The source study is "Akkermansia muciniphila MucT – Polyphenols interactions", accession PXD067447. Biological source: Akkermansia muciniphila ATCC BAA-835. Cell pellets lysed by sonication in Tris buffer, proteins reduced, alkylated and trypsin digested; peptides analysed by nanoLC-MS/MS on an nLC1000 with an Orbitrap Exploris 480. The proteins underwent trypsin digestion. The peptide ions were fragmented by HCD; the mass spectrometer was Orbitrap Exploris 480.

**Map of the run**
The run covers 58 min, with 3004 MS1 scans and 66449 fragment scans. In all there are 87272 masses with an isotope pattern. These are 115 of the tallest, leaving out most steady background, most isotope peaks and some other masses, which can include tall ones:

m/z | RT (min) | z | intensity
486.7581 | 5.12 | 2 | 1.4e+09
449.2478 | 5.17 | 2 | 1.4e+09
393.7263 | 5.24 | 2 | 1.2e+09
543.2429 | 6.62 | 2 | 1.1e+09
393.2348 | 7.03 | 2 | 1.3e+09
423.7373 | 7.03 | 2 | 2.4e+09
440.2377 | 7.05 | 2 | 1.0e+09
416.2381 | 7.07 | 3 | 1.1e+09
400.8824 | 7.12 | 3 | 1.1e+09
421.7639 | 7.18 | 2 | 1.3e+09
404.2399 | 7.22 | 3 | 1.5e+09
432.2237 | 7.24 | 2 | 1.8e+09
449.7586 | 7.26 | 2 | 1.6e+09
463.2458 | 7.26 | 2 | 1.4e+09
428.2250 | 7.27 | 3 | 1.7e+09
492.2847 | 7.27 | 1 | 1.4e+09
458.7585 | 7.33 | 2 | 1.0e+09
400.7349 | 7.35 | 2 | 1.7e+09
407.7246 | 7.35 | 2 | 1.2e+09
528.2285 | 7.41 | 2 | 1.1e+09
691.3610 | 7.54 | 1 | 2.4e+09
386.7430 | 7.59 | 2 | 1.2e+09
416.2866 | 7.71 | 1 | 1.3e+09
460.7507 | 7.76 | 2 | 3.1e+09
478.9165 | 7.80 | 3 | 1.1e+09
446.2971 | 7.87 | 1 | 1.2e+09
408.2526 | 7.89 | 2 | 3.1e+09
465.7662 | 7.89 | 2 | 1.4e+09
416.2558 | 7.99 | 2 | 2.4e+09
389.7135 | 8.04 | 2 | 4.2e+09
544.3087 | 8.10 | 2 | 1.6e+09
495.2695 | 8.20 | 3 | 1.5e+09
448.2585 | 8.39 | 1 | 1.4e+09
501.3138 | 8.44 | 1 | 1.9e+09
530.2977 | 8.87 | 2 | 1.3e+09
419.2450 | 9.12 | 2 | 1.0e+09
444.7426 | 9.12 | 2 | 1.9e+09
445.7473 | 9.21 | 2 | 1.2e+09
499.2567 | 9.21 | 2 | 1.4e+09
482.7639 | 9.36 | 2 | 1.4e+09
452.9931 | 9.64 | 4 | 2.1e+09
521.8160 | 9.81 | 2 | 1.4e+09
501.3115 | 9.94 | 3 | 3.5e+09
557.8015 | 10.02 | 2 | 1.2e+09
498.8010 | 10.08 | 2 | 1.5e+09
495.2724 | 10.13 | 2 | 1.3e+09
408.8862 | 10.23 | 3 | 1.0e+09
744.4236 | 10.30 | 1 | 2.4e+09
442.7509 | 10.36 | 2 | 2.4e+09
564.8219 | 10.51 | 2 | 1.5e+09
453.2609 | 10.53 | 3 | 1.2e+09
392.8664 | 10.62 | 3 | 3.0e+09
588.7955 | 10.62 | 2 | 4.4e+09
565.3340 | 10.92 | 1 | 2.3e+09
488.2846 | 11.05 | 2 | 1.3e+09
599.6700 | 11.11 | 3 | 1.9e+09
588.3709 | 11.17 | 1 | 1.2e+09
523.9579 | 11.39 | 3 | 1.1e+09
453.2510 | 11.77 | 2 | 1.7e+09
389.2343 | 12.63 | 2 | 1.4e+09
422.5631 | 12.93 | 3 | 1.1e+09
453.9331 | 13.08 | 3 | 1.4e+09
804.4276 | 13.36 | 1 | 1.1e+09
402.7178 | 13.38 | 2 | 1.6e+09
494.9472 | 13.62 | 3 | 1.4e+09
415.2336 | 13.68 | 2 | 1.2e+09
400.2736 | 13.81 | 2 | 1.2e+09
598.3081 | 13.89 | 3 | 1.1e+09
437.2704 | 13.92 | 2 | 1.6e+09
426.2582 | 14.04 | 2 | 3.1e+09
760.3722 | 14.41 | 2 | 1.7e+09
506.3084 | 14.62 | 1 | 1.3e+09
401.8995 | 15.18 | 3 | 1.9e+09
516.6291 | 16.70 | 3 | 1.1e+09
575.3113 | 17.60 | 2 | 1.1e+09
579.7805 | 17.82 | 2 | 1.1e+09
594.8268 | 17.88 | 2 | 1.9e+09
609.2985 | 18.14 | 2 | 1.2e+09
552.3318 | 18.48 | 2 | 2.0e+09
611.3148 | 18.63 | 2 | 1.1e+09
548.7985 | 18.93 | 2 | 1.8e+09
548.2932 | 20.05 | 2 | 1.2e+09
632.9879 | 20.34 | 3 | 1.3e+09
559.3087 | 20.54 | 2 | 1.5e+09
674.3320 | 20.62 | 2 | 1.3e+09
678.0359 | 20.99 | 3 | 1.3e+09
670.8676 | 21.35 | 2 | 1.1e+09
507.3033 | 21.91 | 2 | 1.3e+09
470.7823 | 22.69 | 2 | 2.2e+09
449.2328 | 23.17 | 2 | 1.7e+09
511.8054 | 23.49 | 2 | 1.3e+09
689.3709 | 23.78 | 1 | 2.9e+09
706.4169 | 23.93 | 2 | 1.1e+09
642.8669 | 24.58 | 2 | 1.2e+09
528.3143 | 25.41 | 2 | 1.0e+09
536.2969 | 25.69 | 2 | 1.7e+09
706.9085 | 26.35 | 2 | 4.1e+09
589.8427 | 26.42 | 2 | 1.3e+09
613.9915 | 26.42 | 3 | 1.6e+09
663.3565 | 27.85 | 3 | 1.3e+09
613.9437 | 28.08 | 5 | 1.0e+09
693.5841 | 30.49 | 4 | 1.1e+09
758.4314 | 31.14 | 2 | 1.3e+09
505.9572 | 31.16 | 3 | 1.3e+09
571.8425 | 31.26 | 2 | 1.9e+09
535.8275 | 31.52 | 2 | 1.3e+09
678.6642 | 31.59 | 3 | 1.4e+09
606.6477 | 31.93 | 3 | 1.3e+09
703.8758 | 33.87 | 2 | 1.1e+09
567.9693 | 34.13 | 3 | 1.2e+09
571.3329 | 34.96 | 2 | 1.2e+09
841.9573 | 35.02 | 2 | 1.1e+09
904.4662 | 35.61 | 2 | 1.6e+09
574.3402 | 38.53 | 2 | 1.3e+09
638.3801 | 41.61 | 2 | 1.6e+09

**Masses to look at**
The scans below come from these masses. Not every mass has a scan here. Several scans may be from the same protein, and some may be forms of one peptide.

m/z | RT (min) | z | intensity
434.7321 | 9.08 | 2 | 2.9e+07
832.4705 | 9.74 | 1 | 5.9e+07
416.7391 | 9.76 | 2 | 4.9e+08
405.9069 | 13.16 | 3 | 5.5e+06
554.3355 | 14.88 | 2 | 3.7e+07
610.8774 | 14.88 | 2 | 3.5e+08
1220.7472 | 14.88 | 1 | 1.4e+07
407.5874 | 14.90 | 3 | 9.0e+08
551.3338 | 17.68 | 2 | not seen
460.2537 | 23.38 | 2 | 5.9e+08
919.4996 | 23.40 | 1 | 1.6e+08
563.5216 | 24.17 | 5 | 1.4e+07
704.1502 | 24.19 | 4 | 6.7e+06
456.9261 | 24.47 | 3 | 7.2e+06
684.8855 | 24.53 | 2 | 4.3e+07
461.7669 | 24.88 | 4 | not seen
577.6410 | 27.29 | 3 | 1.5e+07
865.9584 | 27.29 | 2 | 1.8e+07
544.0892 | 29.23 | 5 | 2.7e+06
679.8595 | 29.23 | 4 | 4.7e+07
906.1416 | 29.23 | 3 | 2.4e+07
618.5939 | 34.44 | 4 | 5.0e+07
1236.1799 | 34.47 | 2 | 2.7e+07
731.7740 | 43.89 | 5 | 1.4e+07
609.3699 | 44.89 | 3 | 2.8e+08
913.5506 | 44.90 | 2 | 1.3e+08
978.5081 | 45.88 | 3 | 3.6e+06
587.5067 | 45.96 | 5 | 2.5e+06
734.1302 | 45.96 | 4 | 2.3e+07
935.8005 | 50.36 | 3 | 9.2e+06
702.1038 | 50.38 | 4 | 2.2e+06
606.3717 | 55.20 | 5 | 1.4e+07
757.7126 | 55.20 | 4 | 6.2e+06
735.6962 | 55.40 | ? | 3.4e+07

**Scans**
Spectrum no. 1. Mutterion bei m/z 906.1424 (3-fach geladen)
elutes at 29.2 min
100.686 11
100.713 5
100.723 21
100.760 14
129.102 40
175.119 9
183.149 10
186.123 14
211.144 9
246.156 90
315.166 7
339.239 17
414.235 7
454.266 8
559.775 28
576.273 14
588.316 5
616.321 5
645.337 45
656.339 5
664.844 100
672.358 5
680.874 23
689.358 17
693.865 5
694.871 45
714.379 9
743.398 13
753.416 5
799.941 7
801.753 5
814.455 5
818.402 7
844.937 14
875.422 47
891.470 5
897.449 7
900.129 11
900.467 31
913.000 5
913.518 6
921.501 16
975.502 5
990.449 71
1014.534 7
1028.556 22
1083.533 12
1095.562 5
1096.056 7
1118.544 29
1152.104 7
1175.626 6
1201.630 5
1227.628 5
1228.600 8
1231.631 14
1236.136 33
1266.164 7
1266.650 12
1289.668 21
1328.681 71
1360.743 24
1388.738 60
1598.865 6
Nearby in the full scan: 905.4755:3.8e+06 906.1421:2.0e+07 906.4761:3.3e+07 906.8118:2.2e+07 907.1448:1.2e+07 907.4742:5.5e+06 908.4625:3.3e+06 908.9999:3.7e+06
Fragment annotation: 175.119: y1; 246.156: y2; 576.273: y5; 689.358: y6; 818.402: y7; 875.422: y8; 990.449: y9; 1118.544: y10; 559.775: y10^2+; 1231.631: y11; 616.321: y11^2+; 1328.681: y12; 664.844: y12^2+; 714.379: y13^2+; 844.937: y15^2+; 1095.562: y19^2+; 1152.104: y20^2+; 1201.630: y21^2+; 186.123: b2; 315.166: b3; 414.235: b4; 814.455: b7; 1028.556: b9; 1175.626: b10; 588.316: b10^2+; 1289.668: b11; 645.337: b11^2+; 1388.738: b12; 694.871: b12^2+; 743.398: b13^2+; 1598.865: b14; 799.941: b14^2+; 921.501: b16^2+; 1014.534: b18^2+; 1236.136: b22^2+; 1227.628: b22-NH3^2+; 1360.743: a12; 900.467: precursor-NH3^3+; 183.149: int. PL-CO; 211.144: int. PL; 339.239: int. PLK; 454.266: int. PLKD; 1096.056: y19^2+ isotope
Sequences that fit:
#1 GKEVLMRVDFNVPLKDGEITNDAR (very high, 99%)
Protein: Phosphoglycerate kinase (pgk, B2UKW8)

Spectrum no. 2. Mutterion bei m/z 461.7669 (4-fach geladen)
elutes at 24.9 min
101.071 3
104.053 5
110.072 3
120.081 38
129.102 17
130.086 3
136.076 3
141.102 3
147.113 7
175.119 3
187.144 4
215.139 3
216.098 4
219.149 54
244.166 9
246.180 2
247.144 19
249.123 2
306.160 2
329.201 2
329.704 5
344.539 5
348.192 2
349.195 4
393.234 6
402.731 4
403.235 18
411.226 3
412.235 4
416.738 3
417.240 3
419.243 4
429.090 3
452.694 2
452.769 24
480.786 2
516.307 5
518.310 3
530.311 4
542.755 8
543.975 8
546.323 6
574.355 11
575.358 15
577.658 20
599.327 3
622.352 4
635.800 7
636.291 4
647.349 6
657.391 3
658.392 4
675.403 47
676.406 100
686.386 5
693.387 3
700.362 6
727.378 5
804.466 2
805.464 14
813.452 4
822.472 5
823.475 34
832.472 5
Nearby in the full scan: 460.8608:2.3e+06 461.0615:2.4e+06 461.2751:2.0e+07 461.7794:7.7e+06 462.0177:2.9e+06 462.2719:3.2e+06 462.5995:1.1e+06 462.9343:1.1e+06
Fragment annotation: 175.119: y1; 306.160: y2; 419.243: y3; 518.310: y4; 647.349: y5; 832.472: y7; 416.738: y7^2+; 480.786: y8^2+; 516.307: y9^2+; 344.539: y9^3+; 543.975: y14^3+; 577.658: y15^3+; 215.139: b2; 813.452: b7; 187.144: a2; 104.053: imm. M
Sequences that fit:
#1 LTVRDLDAKGKEVLMR (high, 90%)
Protein: Phosphoglycerate kinase (pgk, B2UKW8)
Looks chimeric with: VFTLSQVK/2 at m/z 461.27, with 147.113: y1; 246.180: y2; 247.144: b2; 348.192: b3; 574.355: y5; 675.403: y6; 822.472: y7

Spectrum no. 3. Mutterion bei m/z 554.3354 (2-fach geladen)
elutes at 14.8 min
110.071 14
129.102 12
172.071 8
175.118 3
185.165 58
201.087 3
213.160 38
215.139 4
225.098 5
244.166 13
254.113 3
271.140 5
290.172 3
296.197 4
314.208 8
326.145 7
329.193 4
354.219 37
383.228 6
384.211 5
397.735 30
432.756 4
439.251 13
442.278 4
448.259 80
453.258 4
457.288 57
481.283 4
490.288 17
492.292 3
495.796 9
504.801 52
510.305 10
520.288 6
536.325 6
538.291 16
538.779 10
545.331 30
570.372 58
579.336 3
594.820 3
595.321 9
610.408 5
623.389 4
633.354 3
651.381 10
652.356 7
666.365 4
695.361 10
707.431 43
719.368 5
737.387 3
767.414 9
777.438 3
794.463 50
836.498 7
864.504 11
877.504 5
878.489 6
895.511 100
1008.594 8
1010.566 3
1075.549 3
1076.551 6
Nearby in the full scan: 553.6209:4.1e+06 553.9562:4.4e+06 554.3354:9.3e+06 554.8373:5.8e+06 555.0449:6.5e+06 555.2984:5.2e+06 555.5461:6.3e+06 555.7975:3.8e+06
Fragment annotation: 244.166: y2; 457.288: y4; 570.372: y5; 707.431: y6; 354.219: y6^2+; 794.463: y7; 397.735: y7^2+; 895.511: y8; 448.259: y8^2+; 1008.594: y9; 504.801: y9^2+; 213.160: b2; 314.208: b3; 651.381: b6; 864.504: b8; 432.756: b8^2+; 481.283: b9^2+; 129.102: y1-H2O; 777.438: y7-NH3; 877.504: y8-H2O; 878.489: y8-NH3; 439.251: y8-H2O^2+; 495.796: y9-H2O^2+; 296.197: b3-H2O; 383.228: b4-H2O; 520.288: b5-H2O; 185.165: a2; 623.389: a6; 545.331: precursor-H2O^2+; 215.139: int. LT; 225.098: int. SH; 326.145: int. TSH; 110.071: imm. H
Sequences that fit:
#1 VLTSHLGRPK (very high, 99%)
Protein: Phosphoglycerate kinase (pgk, B2UKW8)

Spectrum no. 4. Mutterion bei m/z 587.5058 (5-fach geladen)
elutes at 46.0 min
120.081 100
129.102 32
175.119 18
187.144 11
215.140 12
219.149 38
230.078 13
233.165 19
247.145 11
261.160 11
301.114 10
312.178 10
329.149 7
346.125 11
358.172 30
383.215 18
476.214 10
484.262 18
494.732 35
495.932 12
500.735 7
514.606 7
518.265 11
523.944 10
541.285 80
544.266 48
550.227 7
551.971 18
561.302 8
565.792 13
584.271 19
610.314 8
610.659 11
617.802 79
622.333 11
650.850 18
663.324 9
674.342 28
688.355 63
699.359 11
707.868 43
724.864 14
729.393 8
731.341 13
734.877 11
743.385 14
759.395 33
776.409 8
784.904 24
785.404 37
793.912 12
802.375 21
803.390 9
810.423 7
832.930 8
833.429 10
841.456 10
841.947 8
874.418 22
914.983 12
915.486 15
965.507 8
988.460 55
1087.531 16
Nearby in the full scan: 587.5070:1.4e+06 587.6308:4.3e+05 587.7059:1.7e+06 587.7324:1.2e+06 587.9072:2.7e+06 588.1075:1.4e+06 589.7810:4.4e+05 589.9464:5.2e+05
Fragment annotation: 175.119: y1; 312.178: y2; 383.215: y3; 484.262: y4; 541.285: y5; 688.355: y6; 759.395: y7; 874.418: y8; 988.460: y9; 494.732: y9^2+; 1087.531: y10; 544.266: y10^2+; 617.802: y11^2+; 674.342: y12^2+; 724.864: y13^2+; 358.172: b3; 584.271: b5; 731.341: b6; 802.375: b7; 565.792: b10^2+; 622.333: b11^2+; 650.850: b12^2+; 707.868: b13^2+; 743.385: b14^2+; 495.932: b14^3+; 793.912: b15^2+; 500.735: b9-NH3^2+; 699.359: b13-NH3^2+; 734.877: b14-NH3^2+; 784.904: b15-H2O^2+; 785.404: b15-NH3^2+; 841.456: b16-H2O^2+; 841.947: b16-NH3^2+; 914.983: b17-H2O^2+; 915.486: b17-NH3^2+; 187.144: int. TL-CO; 215.140: int. TL; 219.149: int. FV-CO; 230.078: int. ND; 233.165: int. LF-CO; 247.145: int. FV; 261.160: int. LF; 301.114: int. NDA; 329.149: int. VND; 476.214: int. FVND; 120.081: imm. F
Sequences that fit:
#1 KNDPEFAKSLLGNATLFVNDAFGTAHR (very high, 99%)
Protein: Phosphoglycerate kinase (pgk, B2UKW8)

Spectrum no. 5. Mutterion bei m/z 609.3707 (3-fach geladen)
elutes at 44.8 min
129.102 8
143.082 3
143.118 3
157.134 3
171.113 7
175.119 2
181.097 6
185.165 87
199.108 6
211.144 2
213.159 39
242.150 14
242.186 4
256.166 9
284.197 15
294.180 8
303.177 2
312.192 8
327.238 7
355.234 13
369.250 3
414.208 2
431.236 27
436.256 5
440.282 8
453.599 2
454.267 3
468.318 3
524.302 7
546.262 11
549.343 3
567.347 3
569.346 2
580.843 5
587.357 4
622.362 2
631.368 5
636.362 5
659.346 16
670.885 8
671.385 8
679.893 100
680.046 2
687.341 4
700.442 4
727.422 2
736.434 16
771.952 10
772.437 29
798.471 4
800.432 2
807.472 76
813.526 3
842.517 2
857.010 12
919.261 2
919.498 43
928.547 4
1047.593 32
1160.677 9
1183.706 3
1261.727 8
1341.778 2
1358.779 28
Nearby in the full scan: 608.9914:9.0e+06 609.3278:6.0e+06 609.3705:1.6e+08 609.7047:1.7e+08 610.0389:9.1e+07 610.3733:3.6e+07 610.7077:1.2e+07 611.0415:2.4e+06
Fragment annotation: 175.119: y1; 303.177: y3; 431.236: y4; 546.262: y5; 659.346: y6; 772.437: y7; 919.498: y8; 1047.593: y9; 524.302: y9^2+; 1160.677: y10; 580.843: y10^2+; 1261.727: y11; 631.368: y11^2+; 1358.779: y12; 679.893: y12^2+; 736.434: y13^2+; 771.952: y14^2+; 807.472: y15^2+; 857.010: y16^2+; 213.159: b2; 284.197: b3; 355.234: b4; 468.318: b5; 414.208: y4-NH3; 622.362: y11-H2O^2+; 670.885: y12-H2O^2+; 671.385: y12-NH3^2+; 798.471: y15-H2O^2+; 185.165: a2; 327.238: a4; 143.082: int. AA; 143.118: int. VA-CO; 171.113: int. VA; 181.097: int. PT-H2O; 199.108: int. PT; 211.144: int. LP; 242.150: int. VAA; 242.186: int. IK; 256.166: int. AAL; 294.180: int. LPT-H2O; 312.192: int. LPT; 587.357: int. PTIKF; 700.442: int. PTIKFL
Sequences that fit:
#1 IVAALPTIKFLLDQGAR (very high, 99%)
Protein: Phosphoglycerate kinase (pgk, B2UKW8)

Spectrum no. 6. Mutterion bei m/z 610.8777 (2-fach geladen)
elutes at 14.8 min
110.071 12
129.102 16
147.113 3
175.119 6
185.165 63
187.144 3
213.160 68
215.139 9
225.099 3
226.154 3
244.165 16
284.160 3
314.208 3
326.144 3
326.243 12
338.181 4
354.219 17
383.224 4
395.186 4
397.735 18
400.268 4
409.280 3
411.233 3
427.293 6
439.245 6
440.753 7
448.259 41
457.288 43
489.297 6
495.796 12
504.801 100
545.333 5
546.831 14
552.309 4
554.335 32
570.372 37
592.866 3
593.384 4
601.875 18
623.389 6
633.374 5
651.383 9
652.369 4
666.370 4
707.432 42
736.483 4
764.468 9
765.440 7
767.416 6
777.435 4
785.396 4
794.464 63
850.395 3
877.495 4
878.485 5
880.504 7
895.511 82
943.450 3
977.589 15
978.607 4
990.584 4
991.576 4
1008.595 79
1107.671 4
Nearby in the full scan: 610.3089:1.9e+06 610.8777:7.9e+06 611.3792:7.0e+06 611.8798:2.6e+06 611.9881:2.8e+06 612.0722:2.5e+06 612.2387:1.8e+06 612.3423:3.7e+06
Compared with scan 3, the neutral mass is about 113.08 Da heavier. The two peak together, so the shorter may have broken off the longer in the ion source. Recurring here: that scan's y6, y6^2+, y7, y7^2+, y8, y8^2+, y9 and y9^2+. Moved by the same mass, divided by the ion's charge: scan 3's b2 to 326.243 (b3 here), b3 to 427.293 (b4 here), b6 to 764.468 (b7 here), b8 to 977.589 (b9 here), b8^2+ to 489.297 (b9^2+ here).
Fragment annotation: 147.113: y1; 244.165: y2; 400.268: y3; 457.288: y4; 570.372: y5; 707.432: y6; 354.219: y6^2+; 794.464: y7; 397.735: y7^2+; 895.511: y8; 448.259: y8^2+; 1008.595: y9; 504.801: y9^2+; 1107.671: y10; 554.335: y10^2+; 213.160: b2; 326.243: b3; 427.293: b4; 651.383: b6; 764.468: b7; 977.589: b9; 489.297: b9^2+; 129.102: y1-H2O; 226.154: y2-H2O; 777.435: y7-NH3; 877.495: y8-H2O; 878.485: y8-NH3; 990.584: y9-H2O; 991.576: y9-NH3; 495.796: y9-H2O^2+; 545.333: y10-H2O^2+; 409.280: b4-H2O; 633.374: b6-H2O; 185.165: a2; 623.389: a6; 601.875: precursor-H2O^2+; 187.144: int. LT-CO; 215.139: int. LT; 225.099: int. SH; 314.208: int. VLT; 326.144: int. TSH; 338.181: int. SHL; 110.071: imm. H
Sequences that fit:
#1 LVLTSHLGRPK (very high, 99%)
Protein: Phosphoglycerate kinase (pgk, B2UKW8)

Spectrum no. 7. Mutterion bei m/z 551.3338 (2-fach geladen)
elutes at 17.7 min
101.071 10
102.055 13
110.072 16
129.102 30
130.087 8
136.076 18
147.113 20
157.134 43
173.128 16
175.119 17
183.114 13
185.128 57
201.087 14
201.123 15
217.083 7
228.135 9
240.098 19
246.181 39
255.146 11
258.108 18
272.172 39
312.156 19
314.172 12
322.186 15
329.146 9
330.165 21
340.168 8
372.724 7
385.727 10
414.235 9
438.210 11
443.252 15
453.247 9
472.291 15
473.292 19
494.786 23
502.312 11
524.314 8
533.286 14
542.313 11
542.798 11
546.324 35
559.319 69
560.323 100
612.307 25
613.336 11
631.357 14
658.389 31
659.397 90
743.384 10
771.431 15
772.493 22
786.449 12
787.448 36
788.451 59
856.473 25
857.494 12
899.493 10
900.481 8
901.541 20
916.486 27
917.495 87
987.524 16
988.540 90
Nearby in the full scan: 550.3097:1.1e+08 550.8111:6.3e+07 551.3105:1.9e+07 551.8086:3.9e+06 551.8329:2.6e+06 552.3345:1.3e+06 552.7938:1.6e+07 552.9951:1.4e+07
Fragment annotation: 147.113: y1; 246.181: y2; 546.324: y5; 772.493: y7; 901.541: y8; 494.786: y9^2+; 201.123: b2; 330.165: b3; 443.252: b4; 856.473: b8; 129.102: y1-H2O; 130.087: y1-NH3; 183.114: b2-H2O; 312.156: b3-H2O; 173.128: a2; 414.235: int. LGKD; 102.055: imm. E
Sequences that fit:
#1 LSELLGKDVK (high, 90%)
Protein: Phosphoglycerate kinase (pgk, B2UKW8)
Looks chimeric with: IAEQVSSIPR/2 at m/z 550.31, with 175.119: y1; 185.128: b2; 272.172: y2; 314.172: b3; 559.319: y5; 658.389: y6; 786.449: y7

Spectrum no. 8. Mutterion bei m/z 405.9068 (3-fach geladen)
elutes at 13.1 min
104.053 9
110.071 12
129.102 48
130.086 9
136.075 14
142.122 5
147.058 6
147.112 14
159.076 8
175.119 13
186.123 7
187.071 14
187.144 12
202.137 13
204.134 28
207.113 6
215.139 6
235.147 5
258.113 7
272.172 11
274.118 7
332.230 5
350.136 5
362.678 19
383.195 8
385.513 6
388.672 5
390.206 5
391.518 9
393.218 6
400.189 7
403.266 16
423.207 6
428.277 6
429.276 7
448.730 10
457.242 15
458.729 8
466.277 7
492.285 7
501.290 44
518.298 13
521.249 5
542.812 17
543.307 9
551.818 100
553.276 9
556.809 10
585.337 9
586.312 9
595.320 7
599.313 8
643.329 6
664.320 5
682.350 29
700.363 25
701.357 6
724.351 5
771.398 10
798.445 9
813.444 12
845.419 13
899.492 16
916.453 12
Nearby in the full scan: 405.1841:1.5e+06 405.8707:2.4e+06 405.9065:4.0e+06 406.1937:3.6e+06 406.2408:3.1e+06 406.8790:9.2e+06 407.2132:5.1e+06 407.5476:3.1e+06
Relative to scan 2, this peptide measures about 628.34 Da lighter. Recurring here: that scan's b2 and b7. Shifted by that mass, divided by the ion's charge: scan 2's y7 to 204.134 (y2 here), y9^2+ to 202.137 (y4^2+ here).
Fragment annotation: 147.112: y1; 204.134: y2; 332.230: y3; 403.266: y4; 202.137: y4^2+; 518.298: y5; 501.290: y9^2+; 551.818: y10^2+; 215.139: b2; 585.337: b5; 813.444: b7; 129.102: y1-H2O; 130.086: y1-NH3; 186.123: y2-H2O; 492.285: y9-H2O^2+; 542.812: y10-H2O^2+; 543.307: y10-NH3^2+; 187.144: a2
Sequences that fit:
#1 LTVRDLDAKGK (very high, 99%)
Protein: Phosphoglycerate kinase (pgk, B2UKW8)

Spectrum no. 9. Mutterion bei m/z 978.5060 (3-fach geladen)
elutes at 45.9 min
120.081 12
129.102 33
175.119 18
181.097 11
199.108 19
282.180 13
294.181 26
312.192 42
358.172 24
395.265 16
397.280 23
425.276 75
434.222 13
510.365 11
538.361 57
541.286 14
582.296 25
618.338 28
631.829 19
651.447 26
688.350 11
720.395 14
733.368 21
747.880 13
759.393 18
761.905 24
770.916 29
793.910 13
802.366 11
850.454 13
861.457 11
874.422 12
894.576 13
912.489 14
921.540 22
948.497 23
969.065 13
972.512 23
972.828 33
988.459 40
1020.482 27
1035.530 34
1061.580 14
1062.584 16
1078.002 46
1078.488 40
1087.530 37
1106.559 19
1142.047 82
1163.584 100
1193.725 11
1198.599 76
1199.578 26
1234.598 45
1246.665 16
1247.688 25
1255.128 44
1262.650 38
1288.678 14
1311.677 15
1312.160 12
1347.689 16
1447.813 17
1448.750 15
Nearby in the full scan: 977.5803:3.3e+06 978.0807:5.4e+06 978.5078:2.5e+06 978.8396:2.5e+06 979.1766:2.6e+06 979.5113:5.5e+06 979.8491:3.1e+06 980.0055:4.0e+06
Same neutral mass as scan 4, in a different charge state and at about the same time. Recurring here: scan 4's b15^2+, y1, y5, y6, y7, y8, y9 and y10.
Fragment annotation: 175.119: y1; 541.286: y5; 688.350: y6; 759.393: y7; 874.422: y8; 988.459: y9; 1087.530: y10; 1234.598: y11; 1347.689: y12; 1448.750: y13; 1288.678: y24^2+; 358.172: b3; 802.366: b7; 793.910: b15^2+; 850.454: b16^2+; 1311.677: b25^2+; 972.512: precursor-H2O^3+; 972.828: precursor-NH3^3+; 120.081: imm. F
Sequences that fit:
#1 KNDPEFAKSLLGNATLFVNDAFGTAHR (very high, 99%)
Protein: Phosphoglycerate kinase (pgk, B2UKW8)

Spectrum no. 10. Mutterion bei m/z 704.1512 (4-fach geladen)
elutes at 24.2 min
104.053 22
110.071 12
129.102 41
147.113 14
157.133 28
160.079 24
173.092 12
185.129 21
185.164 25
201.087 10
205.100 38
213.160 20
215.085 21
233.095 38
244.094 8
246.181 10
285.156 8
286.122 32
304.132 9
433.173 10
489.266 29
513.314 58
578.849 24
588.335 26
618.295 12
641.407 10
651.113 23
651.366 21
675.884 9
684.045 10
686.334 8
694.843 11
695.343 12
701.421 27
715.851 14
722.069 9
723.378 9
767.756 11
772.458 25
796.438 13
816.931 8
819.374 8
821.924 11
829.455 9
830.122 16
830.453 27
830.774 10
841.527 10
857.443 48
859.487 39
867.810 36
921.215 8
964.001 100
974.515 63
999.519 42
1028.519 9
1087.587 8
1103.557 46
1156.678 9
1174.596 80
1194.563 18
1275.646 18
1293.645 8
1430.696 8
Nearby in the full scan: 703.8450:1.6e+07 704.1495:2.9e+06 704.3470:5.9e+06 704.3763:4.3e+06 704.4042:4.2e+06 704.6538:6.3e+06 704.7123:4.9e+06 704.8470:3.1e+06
Fragment annotation: 513.314: y5; 641.407: y6; 841.527: y8; 1156.678: y11; 578.849: y11^2+; 684.045: y19^3+; 796.438: y22^3+; 830.122: y23^3+; 867.810: y24^3+; 651.113: y24^4+; 213.160: b2; 829.455: b15^2+; 767.756: b21^3+; 675.884: y13-H2O^2+; 185.164: a2; 110.071: imm. H; 651.366: y24^4+ isotope; 830.453: y23^3+ isotope
Sequences that fit:
#1 LVLTSHLGRPKNEPDPAFSLKPVAAR (high, 90%)
Protein: Phosphoglycerate kinase (pgk, B2UKW8)
Looks chimeric with: MTAEDSALVNEVK/2 at m/z 703.85, with 147.113: y1; 233.095: b2; 246.181: y2; 304.132: b3; 433.173: b4; 489.266: y4; 588.335: y5; 701.421: y6; 772.458: y7; 859.487: y8; 974.515: y9; 1103.557: y10; 1174.596: y11; 1275.646: y12

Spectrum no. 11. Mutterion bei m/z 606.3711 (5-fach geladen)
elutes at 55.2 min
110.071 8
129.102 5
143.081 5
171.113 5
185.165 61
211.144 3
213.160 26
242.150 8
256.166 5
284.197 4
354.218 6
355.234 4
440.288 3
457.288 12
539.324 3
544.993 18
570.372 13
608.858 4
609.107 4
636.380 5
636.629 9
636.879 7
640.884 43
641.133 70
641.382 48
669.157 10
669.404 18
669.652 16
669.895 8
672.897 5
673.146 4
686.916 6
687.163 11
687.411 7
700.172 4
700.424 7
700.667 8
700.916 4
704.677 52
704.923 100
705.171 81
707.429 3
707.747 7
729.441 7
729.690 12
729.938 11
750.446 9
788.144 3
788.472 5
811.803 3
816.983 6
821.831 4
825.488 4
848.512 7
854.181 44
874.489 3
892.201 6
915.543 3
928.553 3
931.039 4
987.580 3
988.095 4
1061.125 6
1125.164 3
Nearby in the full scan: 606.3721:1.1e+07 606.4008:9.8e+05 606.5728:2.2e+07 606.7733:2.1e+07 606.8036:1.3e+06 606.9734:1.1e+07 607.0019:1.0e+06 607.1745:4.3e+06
Against scan 5, this peptide measures about 1201.73 Da heavier. Recurring here: that scan's b2, b3 and b4. Moved by the same mass, divided by the ion's charge: that scan's y9^2+ to 1125.164 (y20^2+ here).
Fragment annotation: 457.288: y4; 570.372: y5; 707.429: y6; 354.218: y6^2+; 816.983: y15^2+; 544.993: y15^3+; 874.489: y16^2+; 931.039: y17^2+; 987.580: y18^2+; 1061.125: y19^2+; 707.747: y19^3+; 1125.164: y20^2+; 750.446: y20^3+; 788.144: y21^3+; 821.831: y22^3+; 854.181: y23^3+; 915.543: y25^3+; 213.160: b2; 284.197: b3; 355.234: b4; 129.102: y1-H2O; 185.165: a2; 242.150: int. VAA; 256.166: int. AAL; 440.288: int. PTIK; 110.071: imm. H; 788.472: y21^3+ isotope
Sequences that fit:
#1 IVAALPTIKFLLDQGARLVLTSHLGRPK (very high, 99%)
Protein: Phosphoglycerate kinase (pgk, B2UKW8)

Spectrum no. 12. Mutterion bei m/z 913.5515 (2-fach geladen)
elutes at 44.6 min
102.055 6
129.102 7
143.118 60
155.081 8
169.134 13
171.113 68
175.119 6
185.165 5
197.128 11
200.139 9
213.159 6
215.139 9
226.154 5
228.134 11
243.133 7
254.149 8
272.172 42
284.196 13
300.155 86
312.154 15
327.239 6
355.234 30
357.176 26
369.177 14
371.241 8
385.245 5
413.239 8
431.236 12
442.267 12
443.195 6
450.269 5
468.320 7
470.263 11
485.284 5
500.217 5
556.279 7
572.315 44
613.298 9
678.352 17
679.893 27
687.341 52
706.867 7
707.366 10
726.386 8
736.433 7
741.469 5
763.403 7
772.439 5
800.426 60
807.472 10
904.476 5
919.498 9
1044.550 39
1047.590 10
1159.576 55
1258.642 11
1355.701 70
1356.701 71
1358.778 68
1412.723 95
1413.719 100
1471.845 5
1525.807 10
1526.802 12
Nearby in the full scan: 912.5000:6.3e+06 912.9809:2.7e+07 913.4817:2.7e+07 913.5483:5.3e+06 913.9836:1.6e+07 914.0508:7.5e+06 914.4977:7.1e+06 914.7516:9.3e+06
The same neutral mass as scan 5, at another charge and at about the same time. Recurring here: that scan's y1, y4, y8, y9, y12, y12^2+, y13^2+ and y15^2+.
Fragment annotation: 175.119: y1; 431.236: y4; 919.498: y8; 1047.590: y9; 1358.778: y12; 679.893: y12^2+; 736.433: y13^2+; 807.472: y15^2+; 213.159: b2; 284.196: b3; 355.234: b4; 468.320: b5; 185.165: a2; 327.239: a4
Sequences that fit:
#1 IVAALPTIKFLLDQGAR (very high, 99%)
Protein: Phosphoglycerate kinase (pgk, B2UKW8)
Looks chimeric with: GIEIGPVDMLIDSNVPR/2 at m/z 912.98, with 171.113: b2; 272.172: y2; 300.155: b3; 371.241: y3; 413.239: b4; 470.263: b5; 485.284: y4; 572.315: y5; 687.341: y6; 800.426: y7; 1044.550: y9; 1159.576: y10; 1258.642: y11; 1355.701: y12; 1412.723: y13; 1525.807: y14

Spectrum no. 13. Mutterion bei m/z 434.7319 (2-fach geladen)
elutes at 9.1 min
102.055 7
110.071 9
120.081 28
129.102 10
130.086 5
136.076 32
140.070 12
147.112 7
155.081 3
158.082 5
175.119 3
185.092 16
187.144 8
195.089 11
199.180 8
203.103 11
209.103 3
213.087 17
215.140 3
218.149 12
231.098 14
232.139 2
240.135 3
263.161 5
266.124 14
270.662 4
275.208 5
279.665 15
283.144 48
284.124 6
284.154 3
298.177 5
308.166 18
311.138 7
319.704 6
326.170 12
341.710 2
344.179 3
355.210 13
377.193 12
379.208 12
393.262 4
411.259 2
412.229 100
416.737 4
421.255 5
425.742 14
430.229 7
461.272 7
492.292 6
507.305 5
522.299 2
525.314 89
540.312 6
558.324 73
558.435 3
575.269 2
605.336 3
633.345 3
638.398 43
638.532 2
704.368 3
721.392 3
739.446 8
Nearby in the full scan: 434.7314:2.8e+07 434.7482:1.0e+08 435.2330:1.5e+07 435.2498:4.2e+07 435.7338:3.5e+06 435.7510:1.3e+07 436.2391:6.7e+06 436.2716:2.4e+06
Fragment annotation: 147.112: y1; 275.208: y2; 461.272: y4; 558.324: y5; 279.665: y5^2+; 721.392: y6; 311.138: b2; 129.102: y1-H2O; 130.086: y1-NH3; 540.312: y5-H2O; 270.662: y5-H2O^2+; 704.368: y6-NH3; 283.144: a2; 284.124: int. PGE; 102.055: imm. E; 120.081: imm. F; 136.076: imm. Y
Sequences that fit:
#1 FYPGEKK (very high, 99%)
Protein: Phosphoglycerate kinase (pgk, B2UKW8)
Looks chimeric with: ETIIGHAK/2 at m/z 434.75, with 218.149: y2; 231.098: b2; 344.179: b3; 355.210: y3; 412.229: y4; 525.314: y5; 638.398: y6; 739.446: y7

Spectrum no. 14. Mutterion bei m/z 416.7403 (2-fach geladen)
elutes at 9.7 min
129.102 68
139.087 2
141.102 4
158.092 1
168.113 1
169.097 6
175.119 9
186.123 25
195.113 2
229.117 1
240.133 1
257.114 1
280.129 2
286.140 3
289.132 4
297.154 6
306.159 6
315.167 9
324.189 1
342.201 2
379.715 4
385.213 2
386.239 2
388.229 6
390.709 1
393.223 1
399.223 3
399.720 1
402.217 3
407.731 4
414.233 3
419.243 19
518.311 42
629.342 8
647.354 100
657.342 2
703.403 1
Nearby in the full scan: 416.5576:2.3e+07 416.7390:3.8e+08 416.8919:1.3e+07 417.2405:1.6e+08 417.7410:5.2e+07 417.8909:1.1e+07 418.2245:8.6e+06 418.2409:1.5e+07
Against scan 2, this peptide measures about 1011.57 Da lighter. The peaks in common include that scan's y1, y2, y3, y4 and y5.
Fragment annotation: 175.119: y1; 306.159: y2; 419.243: y3; 518.311: y4; 647.354: y5; 388.229: y6^2+; 186.123: b2; 315.167: b3; 414.233: b4; 158.092: y1-NH3; 289.132: y2-NH3; 402.217: y3-NH3; 629.342: y5-H2O; 379.715: y6-NH3^2+; 168.113: b2-H2O; 169.097: b2-NH3; 297.154: b3-H2O; 386.239: a4; 407.731: precursor-H2O^2+; 229.117: int. EV; 324.189: int. EVL-H2O; 342.201: int. EVL
Sequences that fit:
#1 GKEVLMR (very high, 99%)
Protein: Phosphoglycerate kinase (pgk, B2UKW8)

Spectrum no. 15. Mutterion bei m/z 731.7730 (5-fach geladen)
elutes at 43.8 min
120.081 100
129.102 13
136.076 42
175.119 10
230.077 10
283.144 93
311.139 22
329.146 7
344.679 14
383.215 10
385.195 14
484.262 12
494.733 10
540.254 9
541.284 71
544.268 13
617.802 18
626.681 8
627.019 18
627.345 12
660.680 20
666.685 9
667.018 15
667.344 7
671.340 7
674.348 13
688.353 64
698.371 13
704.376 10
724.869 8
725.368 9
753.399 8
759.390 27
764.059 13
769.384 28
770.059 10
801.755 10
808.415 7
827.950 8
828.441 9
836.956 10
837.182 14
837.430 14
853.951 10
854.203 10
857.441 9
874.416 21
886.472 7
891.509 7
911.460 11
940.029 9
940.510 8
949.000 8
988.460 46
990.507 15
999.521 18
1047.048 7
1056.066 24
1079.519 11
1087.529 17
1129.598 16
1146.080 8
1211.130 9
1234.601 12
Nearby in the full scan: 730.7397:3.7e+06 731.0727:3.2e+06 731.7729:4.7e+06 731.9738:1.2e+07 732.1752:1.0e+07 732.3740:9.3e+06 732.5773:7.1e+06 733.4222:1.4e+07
Compared with scan 9, the neutral mass is about 721.33 Da heavier. Shared peaks include that scan's y1, y5, y6, y7, y8, y9, y10 and y11. Shifted by that mass, divided by the ion's charge: that scan's b3 to 1079.519 (b9 here), b16^2+ to 1211.130 (b22^2+ here).
Fragment annotation: 175.119: y1; 383.215: y3; 484.262: y4; 541.284: y5; 688.353: y6; 344.679: y6^2+; 759.390: y7; 874.416: y8; 988.460: y9; 494.733: y9^2+; 1087.529: y10; 544.268: y10^2+; 1234.601: y11; 617.802: y11^2+; 674.348: y12^2+; 724.869: y13^2+; 311.139: b2; 1079.519: b9; 770.059: b21^3+; 1211.130: b22^2+; 1146.080: b21-NH3^2+; 283.144: a2; 230.077: int. ND; 329.146: int. VND; 120.081: imm. F; 136.076: imm. Y; 725.368: y13^2+ isotope
Sequences that fit:
#1 FYPGEKKNDPEFAKSLLGNATLFVNDAFGTAHR (high, 90%)
Protein: Phosphoglycerate kinase (pgk, B2UKW8)

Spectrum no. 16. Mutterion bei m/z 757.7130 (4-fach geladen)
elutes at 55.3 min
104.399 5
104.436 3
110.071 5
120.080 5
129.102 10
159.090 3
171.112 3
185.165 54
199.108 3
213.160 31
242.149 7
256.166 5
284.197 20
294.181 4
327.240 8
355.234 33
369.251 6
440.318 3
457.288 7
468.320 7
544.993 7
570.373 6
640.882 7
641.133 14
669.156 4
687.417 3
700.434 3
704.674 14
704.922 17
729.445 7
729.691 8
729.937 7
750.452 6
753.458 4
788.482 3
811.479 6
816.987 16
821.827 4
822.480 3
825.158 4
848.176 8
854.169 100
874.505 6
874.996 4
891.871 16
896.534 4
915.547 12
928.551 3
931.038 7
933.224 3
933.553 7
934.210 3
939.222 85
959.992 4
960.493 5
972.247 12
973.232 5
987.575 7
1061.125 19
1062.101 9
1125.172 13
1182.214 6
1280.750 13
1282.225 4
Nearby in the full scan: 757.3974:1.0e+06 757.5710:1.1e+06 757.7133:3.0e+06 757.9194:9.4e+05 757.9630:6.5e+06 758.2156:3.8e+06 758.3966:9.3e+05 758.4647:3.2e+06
Same neutral mass as scan 11, at another charge and at about the same time. Recurring here: scan 11's y17^2+, y18^2+, y19^2+, y20^2+, y20^3+, y22^3+, y23^3+ and y25^3+.
Fragment annotation: 457.288: y4; 570.373: y5; 816.987: y15^2+; 544.993: y15^3+; 874.505: y16^2+; 931.038: y17^2+; 987.575: y18^2+; 1061.125: y19^2+; 1125.172: y20^2+; 750.452: y20^3+; 821.827: y22^3+; 1280.750: y23^2+; 854.169: y23^3+; 891.871: y24^3+; 915.547: y25^3+; 939.222: y26^3+; 704.674: y26^4+; 972.247: y27^3+; 213.160: b2; 284.197: b3; 355.234: b4; 468.320: b5; 129.102: y1-H2O; 185.165: a2; 327.240: a4; 753.458: precursor-NH3^4+; 171.112: int. VA; 199.108: int. PT; 242.149: int. VAA; 256.166: int. AAL; 700.434: int. PTIKFL; 110.071: imm. H; 120.080: imm. F; 704.922: y26^4+ isotope
Sequences that fit:
#1 IVAALPTIKFLLDQGARLVLTSHLGRPK (very high, 99%)
Protein: Phosphoglycerate kinase (pgk, B2UKW8)

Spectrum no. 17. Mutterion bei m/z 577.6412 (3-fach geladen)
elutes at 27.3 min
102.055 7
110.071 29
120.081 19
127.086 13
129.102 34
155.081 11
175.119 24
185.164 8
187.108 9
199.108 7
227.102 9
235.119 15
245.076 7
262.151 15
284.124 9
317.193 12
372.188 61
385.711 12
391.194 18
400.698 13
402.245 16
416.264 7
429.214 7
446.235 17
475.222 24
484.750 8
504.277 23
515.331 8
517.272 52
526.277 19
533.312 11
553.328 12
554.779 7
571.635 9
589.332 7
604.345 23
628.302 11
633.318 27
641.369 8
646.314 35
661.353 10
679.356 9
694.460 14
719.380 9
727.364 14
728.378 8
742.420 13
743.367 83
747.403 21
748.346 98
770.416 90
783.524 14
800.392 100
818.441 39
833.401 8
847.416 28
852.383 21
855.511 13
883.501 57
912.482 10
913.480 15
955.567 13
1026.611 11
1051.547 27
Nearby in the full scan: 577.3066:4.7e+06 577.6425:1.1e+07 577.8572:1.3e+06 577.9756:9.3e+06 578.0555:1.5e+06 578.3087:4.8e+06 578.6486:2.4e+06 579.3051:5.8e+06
Fragment annotation: 175.119: y1; 317.193: y3; 446.235: y4; 517.272: y5; 646.314: y6; 743.367: y7; 372.188: y7^2+; 800.392: y8; 400.698: y8^2+; 913.480: y9; 589.332: b5; 747.403: b7; 818.441: b8; 429.214: y4-NH3; 628.302: y6-H2O; 187.108: a2; 571.635: precursor-H2O^3+; 284.124: int. GPE; 102.055: imm. E; 120.081: imm. F
Sequences that fit:
#1 DVKFVSAAIGPEAEAAR (very high, 99%)
Protein: Phosphoglycerate kinase (pgk, B2UKW8)

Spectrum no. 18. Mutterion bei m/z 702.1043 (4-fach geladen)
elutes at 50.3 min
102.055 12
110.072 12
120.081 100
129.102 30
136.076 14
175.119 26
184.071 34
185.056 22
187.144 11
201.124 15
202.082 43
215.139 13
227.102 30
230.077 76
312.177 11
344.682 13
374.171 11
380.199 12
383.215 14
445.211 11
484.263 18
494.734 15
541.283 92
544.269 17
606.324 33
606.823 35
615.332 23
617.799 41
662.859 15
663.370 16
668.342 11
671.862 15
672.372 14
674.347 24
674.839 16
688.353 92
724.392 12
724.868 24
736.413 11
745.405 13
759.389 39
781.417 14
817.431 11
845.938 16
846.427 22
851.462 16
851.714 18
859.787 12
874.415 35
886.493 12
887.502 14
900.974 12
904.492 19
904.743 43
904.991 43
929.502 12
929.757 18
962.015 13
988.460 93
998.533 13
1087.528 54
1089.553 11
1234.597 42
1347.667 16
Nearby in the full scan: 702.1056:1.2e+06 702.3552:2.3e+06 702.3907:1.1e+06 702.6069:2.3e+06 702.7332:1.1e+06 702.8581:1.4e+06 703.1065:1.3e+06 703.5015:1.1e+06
Relative to scan 4, the neutral mass is about 128.10 Da lighter. Recurring here: that scan's y8, y9, y9^2+, y10, y10^2+, y11^2+, y12^2+ and y13^2+.
Fragment annotation: 175.119: y1; 312.177: y2; 383.215: y3; 484.263: y4; 541.283: y5; 688.353: y6; 344.682: y6^2+; 759.389: y7; 380.199: y7^2+; 874.415: y8; 988.460: y9; 494.734: y9^2+; 1087.528: y10; 544.269: y10^2+; 1234.597: y11; 617.799: y11^2+; 674.347: y12^2+; 724.868: y13^2+; 230.077: b2; 445.211: b8^2+; 202.082: a2; 187.144: int. TL-CO; 201.124: int. SL; 215.139: int. TL; 227.102: int. PE; 374.171: int. PEF; 102.055: imm. E; 110.072: imm. H; 120.081: imm. F
Sequences that fit:
#1 NDPEFAKSLLGNATLFVNDAFGTAHR (very high, 99%)
Protein: Phosphoglycerate kinase (pgk, B2UKW8)

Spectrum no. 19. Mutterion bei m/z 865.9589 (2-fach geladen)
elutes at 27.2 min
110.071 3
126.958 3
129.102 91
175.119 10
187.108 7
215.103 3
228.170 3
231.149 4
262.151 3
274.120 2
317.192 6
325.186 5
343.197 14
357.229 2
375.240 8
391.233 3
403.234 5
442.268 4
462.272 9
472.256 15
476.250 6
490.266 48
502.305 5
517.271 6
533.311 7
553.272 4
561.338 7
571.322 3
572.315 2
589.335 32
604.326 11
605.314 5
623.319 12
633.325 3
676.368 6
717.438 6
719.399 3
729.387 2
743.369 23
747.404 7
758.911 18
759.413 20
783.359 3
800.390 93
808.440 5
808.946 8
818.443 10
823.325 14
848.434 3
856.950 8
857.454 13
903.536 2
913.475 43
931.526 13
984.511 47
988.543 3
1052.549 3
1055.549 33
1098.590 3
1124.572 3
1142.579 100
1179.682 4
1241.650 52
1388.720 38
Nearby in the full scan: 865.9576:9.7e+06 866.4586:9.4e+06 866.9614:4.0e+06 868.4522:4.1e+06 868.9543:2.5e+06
Same neutral mass as scan 17, in a different charge state and at about the same time. The peaks in common include that scan's b7, b8, y1, y3, y5, y7, y8 and y9.
Fragment annotation: 175.119: y1; 317.192: y3; 517.271: y5; 743.369: y7; 800.390: y8; 913.475: y9; 984.511: y10; 1055.549: y11; 1142.579: y12; 1241.650: y13; 1388.720: y14; 758.911: y15^2+; 808.440: y16^2+; 215.103: b2; 343.197: b3; 490.266: b4; 589.335: b5; 676.368: b6; 747.404: b7; 818.443: b8; 931.526: b9; 988.543: b10; 783.359: y8-NH3; 1124.572: y12-H2O; 325.186: b3-H2O; 472.256: b4-H2O; 571.322: b5-H2O; 729.387: b7-H2O; 187.108: a2; 462.272: a4; 561.338: a5; 903.536: a9; 856.950: precursor-H2O^2+; 228.170: int. VK; 375.240: int. VKF; 759.413: y15^2+ isotope; 808.946: y16^2+ isotope; 857.454: precursor-H2O^2+ isotope
Sequences that fit:
#1 DVKFVSAAIGPEAEAAR (very high, 99%)
Protein: Phosphoglycerate kinase (pgk, B2UKW8)

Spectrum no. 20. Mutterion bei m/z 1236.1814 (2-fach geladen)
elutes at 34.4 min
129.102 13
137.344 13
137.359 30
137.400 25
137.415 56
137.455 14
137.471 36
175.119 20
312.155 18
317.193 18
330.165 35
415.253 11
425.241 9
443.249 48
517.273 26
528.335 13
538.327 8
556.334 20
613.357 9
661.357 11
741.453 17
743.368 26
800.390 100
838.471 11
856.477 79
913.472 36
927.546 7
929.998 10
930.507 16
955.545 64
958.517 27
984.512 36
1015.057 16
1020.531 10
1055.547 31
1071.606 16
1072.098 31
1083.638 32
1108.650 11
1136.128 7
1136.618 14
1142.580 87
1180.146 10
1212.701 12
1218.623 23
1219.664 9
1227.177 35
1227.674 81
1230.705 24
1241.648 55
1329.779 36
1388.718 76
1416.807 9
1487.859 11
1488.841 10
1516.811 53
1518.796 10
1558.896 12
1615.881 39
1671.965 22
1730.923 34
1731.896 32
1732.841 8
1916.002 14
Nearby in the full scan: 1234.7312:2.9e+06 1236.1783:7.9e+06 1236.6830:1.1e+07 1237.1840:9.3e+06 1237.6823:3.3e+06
Against scan 19, the neutral mass is about 740.44 Da heavier. The peaks in common include scan 19's y7, y8, y9, y10, y11, y12, y13 and y14. Moved by the same mass: that scan's b2 to 955.545 (b9 here), b3 to 1083.638 (b10 here), b4 to 1230.705 (b11 here), b5 to 1329.779 (b12 here), b6 to 1416.807 (b13 here).
Fragment annotation: 175.119: y1; 317.193: y3; 517.273: y5; 743.368: y7; 800.390: y8; 913.472: y9; 984.512: y10; 1055.547: y11; 1142.580: y12; 1241.648: y13; 1388.718: y14; 1516.811: y15; 1615.881: y16; 929.998: y18^2+; 958.517: y19^2+; 1015.057: y20^2+; 1071.606: y21^2+; 1136.128: y22^2+; 330.165: b3; 443.249: b4; 556.334: b5; 613.357: b6; 741.453: b7; 856.477: b8; 955.545: b9; 1083.638: b10; 1230.705: b11; 1329.779: b12; 1416.807: b13; 1487.859: b14; 1558.896: b15; 1671.965: b16; 312.155: b3-H2O; 425.241: b4-H2O; 538.327: b5-H2O; 838.471: b8-H2O; 1212.701: b11-H2O; 415.253: a4; 528.335: a5; 927.546: a9; 1227.177: precursor-H2O^2+; 1227.674: precursor-NH3^2+; 930.507: y18^2+ isotope; 1072.098: y21^2+ isotope
Sequences that fit:
#1 LSELLGKDVKFVSAAIGPEAEAAR (very high, 99%)
Protein: Phosphoglycerate kinase (pgk, B2UKW8)

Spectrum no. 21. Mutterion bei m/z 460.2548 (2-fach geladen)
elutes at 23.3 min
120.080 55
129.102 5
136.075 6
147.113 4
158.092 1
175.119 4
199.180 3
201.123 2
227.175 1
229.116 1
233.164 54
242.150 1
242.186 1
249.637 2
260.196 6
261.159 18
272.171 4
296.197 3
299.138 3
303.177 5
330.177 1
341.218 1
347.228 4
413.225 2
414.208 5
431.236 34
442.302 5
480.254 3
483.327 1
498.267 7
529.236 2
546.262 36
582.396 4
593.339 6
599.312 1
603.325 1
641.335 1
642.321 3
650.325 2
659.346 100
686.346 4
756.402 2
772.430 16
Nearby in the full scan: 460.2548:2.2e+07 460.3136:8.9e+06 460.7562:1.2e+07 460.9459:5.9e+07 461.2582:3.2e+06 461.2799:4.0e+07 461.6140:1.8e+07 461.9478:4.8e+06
Relative to scan 5, the neutral mass is about 906.60 Da lighter. Recurring here: scan 5's y1, y3, y4, y5, y6 and y7.
Fragment annotation: 175.119: y1; 303.177: y3; 431.236: y4; 546.262: y5; 659.346: y6; 330.177: y6^2+; 772.430: y7; 261.159: b2; 158.092: y1-NH3; 413.225: y4-H2O; 414.208: y4-NH3; 529.236: y5-NH3; 641.335: y6-H2O; 642.321: y6-NH3; 599.312: b5-H2O; 233.164: a2; 199.180: int. LL-CO; 201.123: int. LD-CO; 227.175: int. LL; 229.116: int. LD; 120.080: imm. F
Sequences that fit:
#1 FLLDQGAR (very high, 99%)
Protein: Phosphoglycerate kinase (pgk, B2UKW8)
Looks chimeric with: LKGLAVISTPEPR/3 at m/z 460.95, with 242.186: b2; 272.171: y2; 483.327: b5; 498.267: y4; 582.396: b6; 686.346: y6

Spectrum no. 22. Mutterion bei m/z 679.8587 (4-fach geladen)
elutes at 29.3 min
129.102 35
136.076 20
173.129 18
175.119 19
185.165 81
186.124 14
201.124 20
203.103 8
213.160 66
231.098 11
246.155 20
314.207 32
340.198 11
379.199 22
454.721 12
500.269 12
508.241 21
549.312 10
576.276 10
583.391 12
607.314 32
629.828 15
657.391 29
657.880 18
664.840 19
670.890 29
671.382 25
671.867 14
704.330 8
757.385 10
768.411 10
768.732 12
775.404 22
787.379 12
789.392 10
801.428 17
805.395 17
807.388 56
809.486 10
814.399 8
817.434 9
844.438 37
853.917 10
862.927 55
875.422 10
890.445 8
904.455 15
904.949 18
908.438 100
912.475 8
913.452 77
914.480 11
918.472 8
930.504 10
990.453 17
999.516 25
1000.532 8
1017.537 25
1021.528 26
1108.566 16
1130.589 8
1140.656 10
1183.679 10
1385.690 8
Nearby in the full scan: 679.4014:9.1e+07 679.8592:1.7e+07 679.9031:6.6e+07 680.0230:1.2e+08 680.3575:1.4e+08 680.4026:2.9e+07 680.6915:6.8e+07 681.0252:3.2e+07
The same neutral mass as scan 1, at another charge and at about the same time. Shared peaks include that scan's b2, y1, y2, y5, y8, y9 and y12^2+.
Fragment annotation: 175.119: y1; 246.155: y2; 576.276: y5; 875.422: y8; 990.453: y9; 664.840: y12^2+; 768.411: y20^3+; 801.428: y21^3+; 844.438: y22^3+; 186.124: b2; 607.314: y11-H2O^2+; 1021.528: y18-NH3^2+
Sequences that fit:
#1 GKEVLMRVDFNVPLKDGEITNDAR (high, 90%)
Protein: Phosphoglycerate kinase (pgk, B2UKW8)
Looks chimeric with: LVTPNKNYSITEAVETMK/3 at m/z 680.02, with 213.160: b2; 314.207: b3; 379.199: y3; 508.241: y4; 807.388: y7; 908.438: y8; 930.504: b8; 1017.537: b9

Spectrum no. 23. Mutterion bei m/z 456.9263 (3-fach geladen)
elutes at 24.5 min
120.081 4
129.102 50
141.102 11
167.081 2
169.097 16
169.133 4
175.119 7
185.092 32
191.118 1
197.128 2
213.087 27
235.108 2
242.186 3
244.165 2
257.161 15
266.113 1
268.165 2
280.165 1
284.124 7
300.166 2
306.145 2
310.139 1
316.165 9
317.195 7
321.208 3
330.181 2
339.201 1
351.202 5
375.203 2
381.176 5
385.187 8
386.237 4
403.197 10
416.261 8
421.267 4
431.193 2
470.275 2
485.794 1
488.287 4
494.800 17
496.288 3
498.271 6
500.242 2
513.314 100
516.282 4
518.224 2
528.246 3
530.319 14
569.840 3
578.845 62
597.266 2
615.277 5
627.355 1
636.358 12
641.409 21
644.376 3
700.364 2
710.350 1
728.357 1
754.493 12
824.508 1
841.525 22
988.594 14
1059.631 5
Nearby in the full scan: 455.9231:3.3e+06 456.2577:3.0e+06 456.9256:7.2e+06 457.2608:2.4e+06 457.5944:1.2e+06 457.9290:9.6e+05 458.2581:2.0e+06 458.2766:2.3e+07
Compared with scan 10, the neutral mass is about 1444.82 Da lighter. Shared peaks include that scan's y5, y6, y8 and y11^2+.
Fragment annotation: 175.119: y1; 317.195: y3; 416.261: y4; 513.314: y5; 257.161: y5^2+; 641.409: y6; 321.208: y6^2+; 754.493: y7; 841.525: y8; 421.267: y8^2+; 988.594: y9; 494.800: y9^2+; 1059.631: y10; 530.319: y10^2+; 578.845: y11^2+; 636.358: y12^2+; 213.087: b2; 310.139: b3; 381.176: b4; 528.246: b5; 615.277: b6; 728.357: b7; 300.166: y3-NH3; 496.288: y5-NH3; 485.794: y9-H2O^2+; 569.840: y11-H2O^2+; 627.355: y12-H2O^2+; 597.266: b6-H2O; 710.350: b7-H2O; 185.092: a2; 700.364: a7; 141.102: int. PA-CO; 169.097: int. PA; 169.133: int. PV-CO; 197.128: int. PV; 235.108: int. FS; 242.186: int. LK; 268.165: int. PVA; 284.124: int. DPA; 306.145: int. AFS; 316.165: int. PAF; 339.201: int. PVAA; 403.197: int. PAFS; 431.193: int. DPAF; 516.282: int. PAFSL; 644.376: int. PAFSLK; 120.081: imm. F
Sequences that fit:
#1 PDPAFSLKPVAAR (very high, 99%)
Protein: Phosphoglycerate kinase (pgk, B2UKW8)

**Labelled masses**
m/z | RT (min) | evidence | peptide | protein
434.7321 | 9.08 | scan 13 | FYPGEKK | pgk
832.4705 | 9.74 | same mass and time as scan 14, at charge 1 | GKEVLMR | pgk
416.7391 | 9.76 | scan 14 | GKEVLMR | pgk
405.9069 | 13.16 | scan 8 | LTVRDLDAKGK | pgk
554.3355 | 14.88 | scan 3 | VLTSHLGRPK | pgk
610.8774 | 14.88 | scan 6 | LVLTSHLGRPK | pgk
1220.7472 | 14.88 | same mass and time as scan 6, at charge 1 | LVLTSHLGRPK | pgk
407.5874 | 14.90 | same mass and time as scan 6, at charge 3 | LVLTSHLGRPK | pgk
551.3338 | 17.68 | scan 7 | LSELLGKDVK | pgk
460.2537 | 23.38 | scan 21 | FLLDQGAR | pgk
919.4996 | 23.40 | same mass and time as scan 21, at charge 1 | FLLDQGAR | pgk
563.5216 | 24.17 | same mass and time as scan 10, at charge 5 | LVLTSHLGRPKNEPDPAFSLKPVAAR | pgk
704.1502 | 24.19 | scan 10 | LVLTSHLGRPKNEPDPAFSLKPVAAR | pgk
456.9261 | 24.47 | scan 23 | PDPAFSLKPVAAR | pgk
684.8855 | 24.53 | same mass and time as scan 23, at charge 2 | PDPAFSLKPVAAR | pgk
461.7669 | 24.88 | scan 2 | LTVRDLDAKGKEVLMR | pgk
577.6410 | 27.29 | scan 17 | DVKFVSAAIGPEAEAAR | pgk
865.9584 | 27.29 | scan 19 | DVKFVSAAIGPEAEAAR | pgk
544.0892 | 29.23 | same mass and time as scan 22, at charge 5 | GKEVLMRVDFNVPLKDGEITNDAR | pgk
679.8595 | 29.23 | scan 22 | GKEVLMRVDFNVPLKDGEITNDAR | pgk
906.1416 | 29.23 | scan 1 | GKEVLMRVDFNVPLKDGEITNDAR | pgk
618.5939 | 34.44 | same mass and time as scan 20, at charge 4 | LSELLGKDVKFVSAAIGPEAEAAR | pgk
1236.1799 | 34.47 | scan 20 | LSELLGKDVKFVSAAIGPEAEAAR | pgk
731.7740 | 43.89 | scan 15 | FYPGEKKNDPEFAKSLLGNATLFVNDAFGTAHR | pgk
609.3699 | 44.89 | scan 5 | IVAALPTIKFLLDQGAR | pgk
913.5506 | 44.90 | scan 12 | IVAALPTIKFLLDQGAR | pgk
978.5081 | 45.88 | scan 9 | KNDPEFAKSLLGNATLFVNDAFGTAHR | pgk
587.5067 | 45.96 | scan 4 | KNDPEFAKSLLGNATLFVNDAFGTAHR | pgk
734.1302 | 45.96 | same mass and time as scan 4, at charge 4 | KNDPEFAKSLLGNATLFVNDAFGTAHR | pgk
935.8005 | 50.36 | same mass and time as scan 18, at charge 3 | NDPEFAKSLLGNATLFVNDAFGTAHR | pgk
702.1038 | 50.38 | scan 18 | NDPEFAKSLLGNATLFVNDAFGTAHR | pgk
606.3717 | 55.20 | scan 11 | IVAALPTIKFLLDQGARLVLTSHLGRPK | pgk
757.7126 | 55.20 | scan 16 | IVAALPTIKFLLDQGARLVLTSHLGRPK | pgk
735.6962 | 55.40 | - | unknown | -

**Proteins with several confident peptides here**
- Scans 1, 2, 3, 4, 5, 6, 7, 8, 9, 10, 11, 12, 13, 14, 15, 16, 17, 18, 19, 20, 21, 22 and 23: 18 peptides of Phosphoglycerate kinase (pgk, B2UKW8). These scans cover residues 4-103 and 119-151 of its 403 residues.